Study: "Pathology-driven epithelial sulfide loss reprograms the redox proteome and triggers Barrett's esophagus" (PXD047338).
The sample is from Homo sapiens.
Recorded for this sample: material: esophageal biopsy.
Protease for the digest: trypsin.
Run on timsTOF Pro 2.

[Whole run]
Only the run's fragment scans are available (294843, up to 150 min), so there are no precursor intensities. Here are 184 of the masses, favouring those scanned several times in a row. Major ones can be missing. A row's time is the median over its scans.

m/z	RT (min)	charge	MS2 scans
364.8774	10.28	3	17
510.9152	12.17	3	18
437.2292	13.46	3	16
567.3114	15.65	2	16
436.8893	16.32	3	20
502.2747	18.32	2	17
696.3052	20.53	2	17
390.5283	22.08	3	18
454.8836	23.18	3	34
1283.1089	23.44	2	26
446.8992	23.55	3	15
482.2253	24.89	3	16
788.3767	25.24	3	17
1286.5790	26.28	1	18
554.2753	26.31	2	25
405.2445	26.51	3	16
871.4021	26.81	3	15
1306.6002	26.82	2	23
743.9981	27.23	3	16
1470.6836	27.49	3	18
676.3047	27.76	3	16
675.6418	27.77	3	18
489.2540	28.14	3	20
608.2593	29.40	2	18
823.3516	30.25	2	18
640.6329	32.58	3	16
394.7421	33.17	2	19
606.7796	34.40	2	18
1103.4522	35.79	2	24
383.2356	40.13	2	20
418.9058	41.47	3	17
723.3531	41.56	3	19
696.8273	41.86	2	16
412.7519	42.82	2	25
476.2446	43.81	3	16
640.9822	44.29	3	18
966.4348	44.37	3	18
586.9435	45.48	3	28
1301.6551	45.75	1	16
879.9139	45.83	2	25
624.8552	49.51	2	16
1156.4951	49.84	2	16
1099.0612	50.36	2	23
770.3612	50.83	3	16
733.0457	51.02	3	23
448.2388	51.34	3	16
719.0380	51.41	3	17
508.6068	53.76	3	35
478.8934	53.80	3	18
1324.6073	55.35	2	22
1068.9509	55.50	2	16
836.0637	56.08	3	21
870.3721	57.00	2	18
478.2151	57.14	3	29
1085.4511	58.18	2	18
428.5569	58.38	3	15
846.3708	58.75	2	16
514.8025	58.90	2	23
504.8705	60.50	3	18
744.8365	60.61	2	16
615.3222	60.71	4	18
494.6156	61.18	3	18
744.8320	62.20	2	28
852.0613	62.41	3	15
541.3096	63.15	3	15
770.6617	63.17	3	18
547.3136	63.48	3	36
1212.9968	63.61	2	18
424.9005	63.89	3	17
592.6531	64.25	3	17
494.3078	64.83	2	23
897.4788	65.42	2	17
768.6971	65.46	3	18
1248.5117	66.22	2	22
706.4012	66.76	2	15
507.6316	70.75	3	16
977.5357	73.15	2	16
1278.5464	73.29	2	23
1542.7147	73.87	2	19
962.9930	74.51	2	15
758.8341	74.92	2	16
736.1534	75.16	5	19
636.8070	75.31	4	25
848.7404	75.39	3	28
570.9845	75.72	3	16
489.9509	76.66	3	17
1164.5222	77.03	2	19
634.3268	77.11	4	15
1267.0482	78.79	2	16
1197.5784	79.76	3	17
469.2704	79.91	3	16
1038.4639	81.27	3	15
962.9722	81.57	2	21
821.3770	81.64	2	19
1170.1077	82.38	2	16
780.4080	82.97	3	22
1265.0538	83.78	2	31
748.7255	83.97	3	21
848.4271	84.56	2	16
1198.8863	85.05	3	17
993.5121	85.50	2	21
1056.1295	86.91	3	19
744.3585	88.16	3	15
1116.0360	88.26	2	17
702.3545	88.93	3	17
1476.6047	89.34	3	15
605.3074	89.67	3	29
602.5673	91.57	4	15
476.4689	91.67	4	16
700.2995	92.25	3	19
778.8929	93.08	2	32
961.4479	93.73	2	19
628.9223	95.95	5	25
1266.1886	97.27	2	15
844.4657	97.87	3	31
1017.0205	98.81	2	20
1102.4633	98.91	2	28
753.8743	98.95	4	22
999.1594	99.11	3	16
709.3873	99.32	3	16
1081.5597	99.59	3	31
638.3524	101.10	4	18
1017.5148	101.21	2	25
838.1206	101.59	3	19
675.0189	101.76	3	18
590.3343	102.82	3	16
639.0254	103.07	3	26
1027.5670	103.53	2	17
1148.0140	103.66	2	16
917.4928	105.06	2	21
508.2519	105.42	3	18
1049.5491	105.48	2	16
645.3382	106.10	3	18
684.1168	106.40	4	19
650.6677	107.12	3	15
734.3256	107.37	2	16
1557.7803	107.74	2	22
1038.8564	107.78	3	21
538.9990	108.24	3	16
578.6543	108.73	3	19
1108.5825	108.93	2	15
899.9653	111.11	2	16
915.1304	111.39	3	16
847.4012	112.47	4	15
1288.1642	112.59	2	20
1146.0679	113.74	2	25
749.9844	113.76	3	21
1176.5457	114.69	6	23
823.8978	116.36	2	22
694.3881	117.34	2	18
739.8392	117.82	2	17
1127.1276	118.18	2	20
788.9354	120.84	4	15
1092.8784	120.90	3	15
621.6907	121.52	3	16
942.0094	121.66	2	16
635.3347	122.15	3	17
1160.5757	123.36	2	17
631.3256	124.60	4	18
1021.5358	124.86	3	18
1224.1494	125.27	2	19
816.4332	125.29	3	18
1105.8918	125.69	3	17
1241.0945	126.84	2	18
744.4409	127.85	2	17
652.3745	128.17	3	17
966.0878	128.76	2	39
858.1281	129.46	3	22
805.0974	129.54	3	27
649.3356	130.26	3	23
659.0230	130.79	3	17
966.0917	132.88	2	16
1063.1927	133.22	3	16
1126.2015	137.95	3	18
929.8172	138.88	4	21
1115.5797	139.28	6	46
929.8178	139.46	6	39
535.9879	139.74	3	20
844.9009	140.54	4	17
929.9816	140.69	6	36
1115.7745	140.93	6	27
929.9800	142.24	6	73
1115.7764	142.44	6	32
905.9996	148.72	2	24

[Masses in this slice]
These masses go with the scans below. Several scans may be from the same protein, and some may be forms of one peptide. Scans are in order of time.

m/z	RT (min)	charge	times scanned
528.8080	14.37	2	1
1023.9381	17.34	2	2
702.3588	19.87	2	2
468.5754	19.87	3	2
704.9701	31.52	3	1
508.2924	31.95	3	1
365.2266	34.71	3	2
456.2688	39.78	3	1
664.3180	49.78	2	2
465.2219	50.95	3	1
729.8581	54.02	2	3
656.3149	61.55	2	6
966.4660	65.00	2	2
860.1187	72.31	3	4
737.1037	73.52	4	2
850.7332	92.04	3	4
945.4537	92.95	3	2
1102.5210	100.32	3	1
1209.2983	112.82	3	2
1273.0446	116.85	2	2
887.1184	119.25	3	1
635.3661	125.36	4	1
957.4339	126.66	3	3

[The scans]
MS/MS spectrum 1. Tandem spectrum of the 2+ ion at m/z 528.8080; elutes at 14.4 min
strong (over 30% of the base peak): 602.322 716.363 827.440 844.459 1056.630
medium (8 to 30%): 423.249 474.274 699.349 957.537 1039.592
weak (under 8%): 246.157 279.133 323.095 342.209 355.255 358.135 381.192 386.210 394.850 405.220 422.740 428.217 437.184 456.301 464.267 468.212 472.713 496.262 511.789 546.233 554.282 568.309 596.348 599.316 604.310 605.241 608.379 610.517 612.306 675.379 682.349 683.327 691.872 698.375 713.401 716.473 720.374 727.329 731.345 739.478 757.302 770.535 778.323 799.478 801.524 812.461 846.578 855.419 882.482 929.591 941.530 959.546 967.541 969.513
Marked peaks:
246.16 y2 +AR
474.27 y4 +DL
602.32 y5 +Q
716.36 y6 +N
844.46 y7 +K
422.74 y7++
957.54 y8 +L
698.38 b6
882.48 b8 +LA
342.21 y3-NH3
699.35 y6-NH3
827.44 y7-NH3
358.14 int. NQD
Top hit: VLKNQDLAR
Estimated confidence: 0.99
Alternative assignments: none

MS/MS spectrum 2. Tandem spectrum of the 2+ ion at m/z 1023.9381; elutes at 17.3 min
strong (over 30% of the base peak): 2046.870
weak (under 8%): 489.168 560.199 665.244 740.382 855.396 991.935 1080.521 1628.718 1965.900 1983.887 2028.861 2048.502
Marked peaks:
740.38 y6
855.40 y7 +D
1080.52 y9 +PQ
665.24 b6
489.17 b4-H2O
560.20 b5-H2O
2046.87 precursor
Top hit: [Acetyl]-M[Oxidation]ETSASSSQPQDNSQVHR
Estimated confidence: 0.60
Alternative assignments: none

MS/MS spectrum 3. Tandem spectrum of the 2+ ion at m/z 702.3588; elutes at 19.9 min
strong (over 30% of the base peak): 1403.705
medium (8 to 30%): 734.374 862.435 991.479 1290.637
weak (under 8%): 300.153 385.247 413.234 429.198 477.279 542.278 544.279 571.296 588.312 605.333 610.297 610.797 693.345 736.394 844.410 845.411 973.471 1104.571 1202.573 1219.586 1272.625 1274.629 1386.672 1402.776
Marked peaks:
477.28 y4
605.33 y5 +Q
734.37 y6 +E
862.44 y7 +Q
991.48 y8 +E
1104.57 y9 +L
1219.59 y10 +D
610.30 y10++
1290.64 y11 +A
300.15 b3 +LAD
413.23 b4 +L
542.28 b5 +E
588.31 y5-NH3
845.41 y7-NH3
973.47 y8-H2O
544.28 y9-NH3++
1202.57 y10-NH3
1272.63 y11-H2O
693.35 precursor-H2O++
1403.71 precursor
429.20 int. ADLE
Top hit: LADLEQEQSSKR
Estimated confidence: 0.99
Alternative assignments: none

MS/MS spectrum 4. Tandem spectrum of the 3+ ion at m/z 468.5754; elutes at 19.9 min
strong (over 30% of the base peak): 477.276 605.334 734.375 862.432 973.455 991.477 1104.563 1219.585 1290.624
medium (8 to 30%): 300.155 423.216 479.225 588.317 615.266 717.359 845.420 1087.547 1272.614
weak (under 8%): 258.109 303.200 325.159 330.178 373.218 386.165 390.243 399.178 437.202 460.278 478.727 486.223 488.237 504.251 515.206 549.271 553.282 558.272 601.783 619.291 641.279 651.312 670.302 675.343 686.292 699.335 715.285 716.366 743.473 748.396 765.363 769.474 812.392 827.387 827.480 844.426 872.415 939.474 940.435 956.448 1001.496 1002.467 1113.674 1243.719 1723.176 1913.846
Same neutral mass as scan 3, at another charge and at about the same time. Shared peaks include scan 3's y4, y5, y6, y7, y8, y9, y10 and y11.
Marked peaks:
390.24 y3 +SKR
477.28 y4 +S
605.33 y5 +Q
734.38 y6 +E
862.43 y7 +Q
991.48 y8 +E
1104.56 y9 +L
1219.59 y10 +D
1290.62 y11 +A
300.16 b3 +LAD
373.22 y3-NH3
716.37 y6-H2O
844.43 y7-H2O
601.78 y10-NH3++
1272.61 y11-H2O
258.11 int. EQ
386.17 int. QEQ
515.21 int. EQEQ
Top hit: LADLEQEQSSKR
Estimated confidence: 0.99
Alternative assignments: none

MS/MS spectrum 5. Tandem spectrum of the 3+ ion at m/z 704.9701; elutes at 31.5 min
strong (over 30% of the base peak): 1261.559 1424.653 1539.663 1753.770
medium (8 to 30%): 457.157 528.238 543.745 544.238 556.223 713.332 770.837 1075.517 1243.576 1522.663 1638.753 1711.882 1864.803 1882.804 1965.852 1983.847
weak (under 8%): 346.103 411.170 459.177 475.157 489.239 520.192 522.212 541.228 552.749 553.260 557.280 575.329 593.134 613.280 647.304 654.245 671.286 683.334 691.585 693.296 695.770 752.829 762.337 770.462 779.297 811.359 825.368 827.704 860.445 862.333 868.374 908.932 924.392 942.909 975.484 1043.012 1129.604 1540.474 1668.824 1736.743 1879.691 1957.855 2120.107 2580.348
Marked peaks:
1075.52 y9
1261.56 y11 +GE
1424.65 y12 +Y
1539.66 y13 +D
1638.75 y14 +V
1753.77 y15 +D
1882.80 y16 +E
1983.85 y17 +T
1243.58 y11-H2O
1522.66 y13-NH3
811.36 y14-NH3++
1736.74 y15-NH3
868.37 y15-H2O++
1864.80 y16-H2O
1965.85 y17-H2O
457.16 b4-H2O
556.22 b5-H2O
Top hit: ETEDVDYGETDFHKQDGK
Estimated confidence: 0.90
Alternative assignments: none

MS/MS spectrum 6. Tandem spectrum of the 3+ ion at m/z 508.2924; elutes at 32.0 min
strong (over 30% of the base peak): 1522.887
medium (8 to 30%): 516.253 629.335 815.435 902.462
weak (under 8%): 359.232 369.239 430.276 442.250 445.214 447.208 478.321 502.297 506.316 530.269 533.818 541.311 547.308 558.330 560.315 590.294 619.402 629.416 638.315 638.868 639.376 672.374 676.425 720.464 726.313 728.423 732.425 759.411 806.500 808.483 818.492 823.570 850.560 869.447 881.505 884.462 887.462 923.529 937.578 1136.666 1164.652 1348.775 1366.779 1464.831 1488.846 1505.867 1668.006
Marked peaks:
359.23 y3 +LAR
430.28 y4 +A
558.33 y5 +Q
672.37 y6 +N
759.41 y7 +S
887.46 y9 +GA
1366.78 y13
547.31 b10++
1164.65 b11 +A
639.38 b12++ +L
1348.78 b13 +A
541.31 y5-NH3
869.45 y9-H2O
506.32 b4-NH3
619.40 b5-NH3
676.43 b6-NH3
502.30 precursor-H2O+++
1522.89 precursor
Top hit: RRPLLGASNQALAR
Estimated confidence: 0.90
Alternative assignments: none

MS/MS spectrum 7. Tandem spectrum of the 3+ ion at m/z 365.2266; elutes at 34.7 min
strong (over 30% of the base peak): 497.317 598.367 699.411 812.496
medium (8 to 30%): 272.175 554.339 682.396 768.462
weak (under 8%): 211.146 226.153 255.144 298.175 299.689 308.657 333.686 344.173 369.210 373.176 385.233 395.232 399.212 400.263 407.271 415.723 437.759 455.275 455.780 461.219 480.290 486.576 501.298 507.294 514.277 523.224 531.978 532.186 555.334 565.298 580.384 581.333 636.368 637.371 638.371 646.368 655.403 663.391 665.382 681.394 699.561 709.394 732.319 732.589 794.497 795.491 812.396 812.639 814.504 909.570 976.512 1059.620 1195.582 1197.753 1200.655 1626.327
Marked peaks:
272.18 y2 +PR
400.26 y3 +K
497.32 y4 +P
598.37 y5 +T
299.69 y5++
699.41 y6 +T
812.50 y7 +L
455.28 y8++ +P
255.14 y2-NH3
480.29 y4-NH3
581.33 y5-NH3
681.39 y6-H2O
682.40 y6-NH3
794.50 y7-H2O
226.15 int. PK
Top hit: LAPLTTPKPR
Estimated confidence: 0.99
Alternative assignments: none

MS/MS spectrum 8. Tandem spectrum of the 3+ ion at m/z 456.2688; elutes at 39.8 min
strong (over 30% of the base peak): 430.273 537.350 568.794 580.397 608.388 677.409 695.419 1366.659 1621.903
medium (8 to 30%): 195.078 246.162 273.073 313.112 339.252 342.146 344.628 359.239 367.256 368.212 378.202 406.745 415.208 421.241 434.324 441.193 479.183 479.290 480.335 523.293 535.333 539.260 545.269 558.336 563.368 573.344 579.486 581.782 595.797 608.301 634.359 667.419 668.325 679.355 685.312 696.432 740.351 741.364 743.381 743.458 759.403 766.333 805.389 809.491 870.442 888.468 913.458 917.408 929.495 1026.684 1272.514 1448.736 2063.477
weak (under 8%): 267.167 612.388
Against scan 6, this peptide measures about 156.07 Da lighter. Shared peaks include scan 6's y3, y4, y5 and y7.
Marked peaks:
359.24 y3 +LAR
430.27 y4 +A
558.34 y5 +Q
759.40 y7 +SN
480.34 b4
537.35 b5 +G
608.39 b6 +A
695.42 b7 +S
870.44 y9-NH3
677.41 b7-H2O
339.25 a3
Top hit: RPLLGASNQALAR
Estimated confidence: 0.99
Alternative assignments: none

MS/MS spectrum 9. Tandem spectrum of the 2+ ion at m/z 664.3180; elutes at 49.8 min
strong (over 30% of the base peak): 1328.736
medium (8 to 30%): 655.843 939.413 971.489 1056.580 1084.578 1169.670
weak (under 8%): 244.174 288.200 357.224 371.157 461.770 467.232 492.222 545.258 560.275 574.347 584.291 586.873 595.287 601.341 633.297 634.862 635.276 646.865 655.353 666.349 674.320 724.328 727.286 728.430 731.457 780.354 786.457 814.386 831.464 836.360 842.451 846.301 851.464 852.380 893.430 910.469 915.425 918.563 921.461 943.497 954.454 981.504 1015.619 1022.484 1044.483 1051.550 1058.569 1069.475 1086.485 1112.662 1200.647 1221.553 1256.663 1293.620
Marked peaks:
467.23 y3 +YER
595.29 y4 +Q
724.33 y5 +E
852.38 y6 +Q
939.41 y7 +S
1086.49 y8 +F
1069.48 y8-NH3
Top hit: AGLFSQEQYER
Estimated confidence: 0.90
Alternative assignments: none

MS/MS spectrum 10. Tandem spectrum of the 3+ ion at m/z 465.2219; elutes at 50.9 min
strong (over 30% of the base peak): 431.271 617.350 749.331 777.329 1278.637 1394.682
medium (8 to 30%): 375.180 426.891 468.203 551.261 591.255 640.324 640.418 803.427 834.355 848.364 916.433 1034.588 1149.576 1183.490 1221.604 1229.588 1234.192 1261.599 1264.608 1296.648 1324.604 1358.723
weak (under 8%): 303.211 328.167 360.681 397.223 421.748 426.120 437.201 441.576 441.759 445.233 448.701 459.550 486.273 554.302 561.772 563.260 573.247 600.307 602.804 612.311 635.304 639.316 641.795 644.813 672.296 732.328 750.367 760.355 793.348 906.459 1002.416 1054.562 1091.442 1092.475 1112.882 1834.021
Marked peaks:
303.21 y2 +KR
431.27 y3 +Q
617.35 y4 +W
803.43 y5 +W
1221.60 y8 +DRF
1278.64 y9 +G
591.26 b5
777.33 b6 +W
602.80 y8-NH3++
1261.60 y9-NH3
573.25 b5-H2O
749.33 a6
459.55 precursor-NH3+++
Top hit: DGDRFWWQKR
Estimated confidence: 0.90
Alternative assignments: none

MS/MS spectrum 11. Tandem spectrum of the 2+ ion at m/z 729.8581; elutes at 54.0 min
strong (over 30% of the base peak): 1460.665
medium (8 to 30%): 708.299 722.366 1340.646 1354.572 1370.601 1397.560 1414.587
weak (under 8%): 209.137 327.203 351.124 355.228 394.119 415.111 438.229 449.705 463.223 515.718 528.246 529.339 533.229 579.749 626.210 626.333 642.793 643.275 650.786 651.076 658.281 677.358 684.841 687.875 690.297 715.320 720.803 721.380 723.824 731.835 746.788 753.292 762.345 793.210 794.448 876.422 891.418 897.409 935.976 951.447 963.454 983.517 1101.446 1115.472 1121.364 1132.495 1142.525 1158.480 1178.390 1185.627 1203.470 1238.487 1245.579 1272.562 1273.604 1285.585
Marked peaks: no assignments
Top hit: no confident match

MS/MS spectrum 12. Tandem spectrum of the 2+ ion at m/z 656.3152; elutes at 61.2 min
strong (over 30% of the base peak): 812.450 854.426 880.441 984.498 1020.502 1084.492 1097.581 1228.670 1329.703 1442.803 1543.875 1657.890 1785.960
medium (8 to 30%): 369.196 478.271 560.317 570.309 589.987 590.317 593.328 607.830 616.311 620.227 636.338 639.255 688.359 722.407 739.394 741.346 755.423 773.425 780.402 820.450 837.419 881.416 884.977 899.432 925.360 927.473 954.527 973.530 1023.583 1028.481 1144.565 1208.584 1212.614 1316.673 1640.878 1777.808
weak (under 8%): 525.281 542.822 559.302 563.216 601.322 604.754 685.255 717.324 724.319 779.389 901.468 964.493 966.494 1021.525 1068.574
Marked peaks:
593.33 y5
779.39 y7 +DA
880.44 y8 +T
1084.49 y10 +GM[Oxidation]
1020.50 y10-CH4SO
Top hit: NLGM[Oxidation]TDAFELGK
Estimated confidence: 0.90
Alternative assignments: none
Looks chimeric with: TLLGDGPVVTDPK/2 at m/z 656.36, with y8 812.45, y9 927.47, y10 984.50, y11 1097.58

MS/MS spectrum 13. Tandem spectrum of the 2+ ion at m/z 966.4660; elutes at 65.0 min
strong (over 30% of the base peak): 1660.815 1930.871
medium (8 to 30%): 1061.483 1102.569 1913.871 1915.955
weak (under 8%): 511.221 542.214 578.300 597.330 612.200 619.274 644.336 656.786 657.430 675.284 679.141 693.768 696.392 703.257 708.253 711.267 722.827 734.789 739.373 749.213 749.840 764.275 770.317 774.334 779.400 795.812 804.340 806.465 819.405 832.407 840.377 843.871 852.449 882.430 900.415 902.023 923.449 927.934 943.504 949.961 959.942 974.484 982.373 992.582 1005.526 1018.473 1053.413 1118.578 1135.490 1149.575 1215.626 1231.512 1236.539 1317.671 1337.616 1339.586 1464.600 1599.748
Marked peaks:
1135.49 y10
1236.54 y11 +T
1660.82 y15
696.39 b7
1599.75 b15-H2O
Top hit: GDVPILTTEDDM[Oxidation]VSQPAK
Estimated confidence: 0.60
Alternative assignments: none

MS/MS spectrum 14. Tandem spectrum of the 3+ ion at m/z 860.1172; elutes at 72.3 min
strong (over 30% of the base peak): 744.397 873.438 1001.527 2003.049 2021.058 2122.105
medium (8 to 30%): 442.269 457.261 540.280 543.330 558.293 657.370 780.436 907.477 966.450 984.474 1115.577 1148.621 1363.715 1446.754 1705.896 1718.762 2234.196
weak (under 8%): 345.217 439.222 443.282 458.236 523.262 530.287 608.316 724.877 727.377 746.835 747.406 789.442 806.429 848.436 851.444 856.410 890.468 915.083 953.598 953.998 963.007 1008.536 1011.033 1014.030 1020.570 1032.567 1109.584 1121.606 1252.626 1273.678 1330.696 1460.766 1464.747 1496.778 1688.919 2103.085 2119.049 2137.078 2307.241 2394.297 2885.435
Marked peaks:
442.27 y4
543.33 y5 +T
657.37 y6 +N
744.40 y7 +S
873.44 y8 +E
608.32 y11++ +TLQ
2021.06 y19
1011.03 y19++
2122.11 y20 +T
558.29 b6
1363.72 b14
1464.75 b15 +T
789.44 b16++ +L
1705.90 b17 +Q
2137.08 b21
727.38 y7-NH3
856.41 y8-NH3
984.47 y9-NH3
954.00 y18-NH3++
2003.05 y19-H2O
1109.58 y21-NH3++
439.22 b5-H2O
540.28 b6-H2O
1446.75 b15-H2O
780.44 b16-H2O++
1688.92 b17-NH3
2119.05 b21-H2O
530.29 a6
Top hit: ANSALTPPKPESGLTLQESNTPGLR
Estimated confidence: 0.90
Alternative assignments: none

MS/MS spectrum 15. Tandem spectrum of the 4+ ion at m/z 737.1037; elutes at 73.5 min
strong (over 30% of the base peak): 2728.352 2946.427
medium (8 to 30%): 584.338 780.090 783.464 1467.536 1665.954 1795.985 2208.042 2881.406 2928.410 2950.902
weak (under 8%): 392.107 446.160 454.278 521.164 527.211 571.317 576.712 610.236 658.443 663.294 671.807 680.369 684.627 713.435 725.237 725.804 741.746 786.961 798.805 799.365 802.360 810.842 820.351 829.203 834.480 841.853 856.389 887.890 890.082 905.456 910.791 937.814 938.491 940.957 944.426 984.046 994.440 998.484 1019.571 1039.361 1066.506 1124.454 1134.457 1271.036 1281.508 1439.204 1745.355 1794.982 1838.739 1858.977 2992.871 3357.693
Marked peaks:
584.34 y5
783.46 y7 +AK
1665.95 y15
1794.98 y16 +E
1134.46 b10-NH3
1795.99 y16 M+1
Top hit: AM[Oxidation]DEM[Oxidation]NGKEIEGEEIEIVLAKPPDKK
Estimated confidence: 0.60
Alternative assignments: none

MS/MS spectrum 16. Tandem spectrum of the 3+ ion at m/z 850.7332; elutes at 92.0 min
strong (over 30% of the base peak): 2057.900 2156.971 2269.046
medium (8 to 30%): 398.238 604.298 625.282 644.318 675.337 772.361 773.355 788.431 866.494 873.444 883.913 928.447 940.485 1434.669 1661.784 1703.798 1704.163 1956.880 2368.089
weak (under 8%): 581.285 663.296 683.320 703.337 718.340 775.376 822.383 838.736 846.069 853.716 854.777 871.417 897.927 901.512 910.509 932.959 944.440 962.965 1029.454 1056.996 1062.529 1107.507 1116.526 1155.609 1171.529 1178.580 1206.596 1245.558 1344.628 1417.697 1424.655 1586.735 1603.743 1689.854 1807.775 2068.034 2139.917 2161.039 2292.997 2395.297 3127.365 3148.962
Marked peaks: no assignments
Top hit: no peptide assigned

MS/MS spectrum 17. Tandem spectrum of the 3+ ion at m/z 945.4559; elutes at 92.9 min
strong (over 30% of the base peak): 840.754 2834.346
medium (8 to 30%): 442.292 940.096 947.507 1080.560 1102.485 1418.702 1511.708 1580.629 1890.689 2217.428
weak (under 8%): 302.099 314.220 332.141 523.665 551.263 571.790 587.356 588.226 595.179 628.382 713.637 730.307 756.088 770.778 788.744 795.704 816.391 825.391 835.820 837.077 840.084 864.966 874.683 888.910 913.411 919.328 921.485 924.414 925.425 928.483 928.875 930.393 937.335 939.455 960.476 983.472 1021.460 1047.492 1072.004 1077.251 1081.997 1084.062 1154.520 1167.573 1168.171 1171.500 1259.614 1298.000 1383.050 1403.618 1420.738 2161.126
Marked peaks:
928.48 y9
571.79 y11++ +DV
1418.70 y13 +YL
921.49 y17++
1080.56 y21++
1167.57 y23++ +SS
1259.61 y25++ +PS
588.23 b7
939.46 precursor-H2O+++
Top hit: GSGDPSSSSSSGNPLVYLDVDAN[Deamidated]GKPLGR
Estimated confidence: 0.40
Alternative assignments: none

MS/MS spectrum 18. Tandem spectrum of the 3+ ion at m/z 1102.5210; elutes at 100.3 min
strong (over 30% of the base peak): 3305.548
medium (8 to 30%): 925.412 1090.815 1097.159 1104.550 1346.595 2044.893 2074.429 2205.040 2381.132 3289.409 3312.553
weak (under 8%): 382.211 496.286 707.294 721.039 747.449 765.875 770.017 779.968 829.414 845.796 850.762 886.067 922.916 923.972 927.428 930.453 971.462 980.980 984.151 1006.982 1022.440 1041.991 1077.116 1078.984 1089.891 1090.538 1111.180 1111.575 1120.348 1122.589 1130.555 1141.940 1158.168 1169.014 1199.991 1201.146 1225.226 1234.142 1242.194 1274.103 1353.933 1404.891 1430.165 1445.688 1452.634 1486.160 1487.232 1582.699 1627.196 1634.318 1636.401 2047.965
Marked peaks:
930.45 y8
1346.60 y12
1445.69 y13 +V
2381.13 y23
1430.17 y27++
925.41 b8
1022.44 b9 +P
1486.16 b28++
971.46 b19-H2O++
Top hit: KFGNSEFDPPGPNVATTTVSDDVSM[Oxidation]TFITSK
Estimated confidence: 0.60
Alternative assignments: none

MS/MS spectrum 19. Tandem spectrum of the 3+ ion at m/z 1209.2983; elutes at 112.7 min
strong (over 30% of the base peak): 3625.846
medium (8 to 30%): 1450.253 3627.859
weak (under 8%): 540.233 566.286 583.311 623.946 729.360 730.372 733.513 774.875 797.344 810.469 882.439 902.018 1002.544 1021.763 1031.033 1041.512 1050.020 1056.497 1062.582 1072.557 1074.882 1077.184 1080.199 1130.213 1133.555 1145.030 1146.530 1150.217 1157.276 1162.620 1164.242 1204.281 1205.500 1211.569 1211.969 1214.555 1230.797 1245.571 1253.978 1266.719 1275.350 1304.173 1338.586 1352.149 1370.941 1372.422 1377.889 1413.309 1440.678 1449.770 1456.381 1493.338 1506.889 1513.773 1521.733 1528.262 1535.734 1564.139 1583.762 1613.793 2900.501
Marked peaks: no assignments
Top hit: unidentified

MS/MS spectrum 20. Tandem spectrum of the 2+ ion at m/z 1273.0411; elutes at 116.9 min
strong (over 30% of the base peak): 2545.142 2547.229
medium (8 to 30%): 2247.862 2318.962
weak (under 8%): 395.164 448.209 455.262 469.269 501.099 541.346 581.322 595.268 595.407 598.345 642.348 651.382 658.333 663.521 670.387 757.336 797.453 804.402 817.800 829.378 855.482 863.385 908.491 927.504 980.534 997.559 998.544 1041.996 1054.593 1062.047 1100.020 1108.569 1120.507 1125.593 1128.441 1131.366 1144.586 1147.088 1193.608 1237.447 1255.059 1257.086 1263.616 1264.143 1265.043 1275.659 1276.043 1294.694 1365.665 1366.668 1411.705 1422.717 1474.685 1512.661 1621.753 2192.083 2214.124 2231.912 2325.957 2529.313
Marked peaks:
448.21 y4
595.27 y5 +F
829.38 y7 +AY
2247.86 y19
2318.96 y20 +A
804.40 b7
Top hit: LLAPDM[Oxidation]FTESDDM[Oxidation]FAAYFDSAR
Estimated confidence: 0.60
Alternative assignments: none

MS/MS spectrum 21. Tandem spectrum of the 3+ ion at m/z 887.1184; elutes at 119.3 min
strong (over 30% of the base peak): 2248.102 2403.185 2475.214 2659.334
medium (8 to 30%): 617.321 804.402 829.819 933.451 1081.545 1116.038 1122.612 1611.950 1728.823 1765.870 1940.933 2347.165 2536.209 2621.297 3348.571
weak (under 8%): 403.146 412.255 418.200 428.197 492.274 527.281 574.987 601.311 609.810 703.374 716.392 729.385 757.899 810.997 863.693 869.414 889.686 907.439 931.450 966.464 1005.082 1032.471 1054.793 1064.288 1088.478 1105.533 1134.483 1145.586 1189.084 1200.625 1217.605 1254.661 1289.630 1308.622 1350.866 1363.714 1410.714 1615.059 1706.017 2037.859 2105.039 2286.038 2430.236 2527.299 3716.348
Marked peaks:
418.20 y4
617.32 y6 +AK
2248.10 y20
2347.17 y21 +V
2475.21 y23 +AG
412.26 b5
703.37 b8 +SGF
757.90 b15++
2527.30 b24
1116.04 y20-NH3++
2659.33 precursor
Top hit: AIAGVSGFGYDHLILNVEWAKPSTN
Estimated confidence: 0.90
Alternative assignments: none

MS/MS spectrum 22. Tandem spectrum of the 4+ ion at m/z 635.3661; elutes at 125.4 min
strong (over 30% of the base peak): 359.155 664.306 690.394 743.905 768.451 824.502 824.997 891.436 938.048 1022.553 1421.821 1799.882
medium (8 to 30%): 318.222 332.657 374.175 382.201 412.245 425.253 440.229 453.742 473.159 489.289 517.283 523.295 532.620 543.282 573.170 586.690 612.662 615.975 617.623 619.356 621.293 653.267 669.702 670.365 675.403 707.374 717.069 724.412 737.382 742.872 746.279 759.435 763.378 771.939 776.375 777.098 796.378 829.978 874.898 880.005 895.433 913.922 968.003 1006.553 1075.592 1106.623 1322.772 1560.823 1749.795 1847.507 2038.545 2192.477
Marked peaks:
1421.82 y12
824.50 y14++ +II
938.05 y16++ +VQ
1075.59 y19++ +GAM[Oxidation]
517.28 b5
664.31 b6 +M[Oxidation]
332.66 b6++
763.38 b7 +V
382.20 b7++
891.44 b8 +Q
1799.88 b15
759.44 y13-NH3++
880.01 y15-NH3++
619.36 precursor-CH4SO++++
Top hit: KIM[Oxidation]GAM[Oxidation]VQIITYRDFLPLVLGK
Estimated confidence: 0.90
Alternative assignments: none

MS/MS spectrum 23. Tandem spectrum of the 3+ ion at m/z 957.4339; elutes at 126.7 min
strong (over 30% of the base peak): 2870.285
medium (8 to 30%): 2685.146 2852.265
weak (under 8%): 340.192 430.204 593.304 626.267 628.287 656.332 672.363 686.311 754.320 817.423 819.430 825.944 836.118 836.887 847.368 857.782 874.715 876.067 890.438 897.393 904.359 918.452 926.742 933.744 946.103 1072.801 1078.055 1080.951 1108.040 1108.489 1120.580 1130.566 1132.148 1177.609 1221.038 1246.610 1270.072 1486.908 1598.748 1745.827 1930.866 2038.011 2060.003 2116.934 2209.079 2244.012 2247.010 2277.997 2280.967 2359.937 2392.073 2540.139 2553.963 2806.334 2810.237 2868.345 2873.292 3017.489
Marked peaks:
656.33 y6
890.44 y8 +FS
1598.75 y14
1745.83 y15 +F
1930.87 y17 +GQ
2116.93 y18 +W
2392.07 y20 +M[Oxidation]Q
1270.07 y21++ +F
626.27 b5
754.32 b6 +Q
1221.04 b20++
2870.29 precursor
Top hit: ALM[Oxidation]FM[Oxidation]QWGQFIDHDLDFSPESPAR
Estimated confidence: 0.90
Alternative assignments: none

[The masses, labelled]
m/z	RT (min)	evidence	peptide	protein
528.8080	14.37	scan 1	VLKNQDLAR	EPX
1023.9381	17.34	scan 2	[Acetyl]-M[Oxidation]ETSASSSQPQDNSQVHR (uncertain)	TMEM40, if the peptide is right
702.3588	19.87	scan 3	LADLEQEQSSKR	SARG
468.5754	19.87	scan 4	LADLEQEQSSKR	SARG
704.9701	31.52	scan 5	ETEDVDYGETDFHKQDGK	TMEM40
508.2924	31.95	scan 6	RRPLLGASNQALAR	EPX
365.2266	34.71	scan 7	LAPLTTPKPR	SARG
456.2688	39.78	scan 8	RPLLGASNQALAR	EPX
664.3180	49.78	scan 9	AGLFSQEQYER	TMEM40
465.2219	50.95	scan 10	DGDRFWWQKR	EPX
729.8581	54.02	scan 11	not assigned	-
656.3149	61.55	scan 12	NLGM[Oxidation]TDAFELGK	SERPINB6
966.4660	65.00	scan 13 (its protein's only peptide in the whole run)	GDVPILTTEDDM[Oxidation]VSQPAK (uncertain)	MTX3, if the peptide is right (rests on one peptide)
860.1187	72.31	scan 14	ANSALTPPKPESGLTLQESNTPGLR	SARG
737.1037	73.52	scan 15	AM[Oxidation]DEM[Oxidation]NGKEIEGEEIEIVLAKPPDKK (uncertain)	HNRNPR, if the peptide is right
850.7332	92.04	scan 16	not assigned	-
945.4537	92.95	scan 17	GSGDPSSSSSSGNPLVYLDVDAN[Deamidated]GKPLGR (only a guess)	PPIF, if the peptide is right
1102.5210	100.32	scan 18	KFGNSEFDPPGPNVATTTVSDDVSM[Oxidation]TFITSK (uncertain)	EIF3G, if the peptide is right
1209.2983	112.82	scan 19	not assigned	-
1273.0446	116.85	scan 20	LLAPDM[Oxidation]FTESDDM[Oxidation]FAAYFDSAR (uncertain)	PRP4K, if the peptide is right
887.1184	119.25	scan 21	AIAGVSGFGYDHLILNVEWAKPSTN	EIF3G
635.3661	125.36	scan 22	KIM[Oxidation]GAM[Oxidation]VQIITYRDFLPLVLGK	EPX
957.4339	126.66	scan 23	ALM[Oxidation]FM[Oxidation]QWGQFIDHDLDFSPESPAR	EPX

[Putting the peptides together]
- Scans 1, 6, 8, 10, 22 and 23: 6 peptides of Eosinophil peroxidase (EPX, P11678). These scans cover residues 156-169, 221-244, 420-441, 592-600 and 646-655 of its 715 residues.
- Scans 3, 4, 7 and 14: 3 peptides of Specifically androgen-regulated gene protein (SARG, Q9BW04). These scans cover residues 290-299, 451-475 and 547-558 of its 601 residues.
- Scans 5 and 9: 2 peptides of Transmembrane protein 40 (TMEM40, Q8WWA1). These scans cover residues 19-47 of its 233 residues. Scan 2 may belong here too.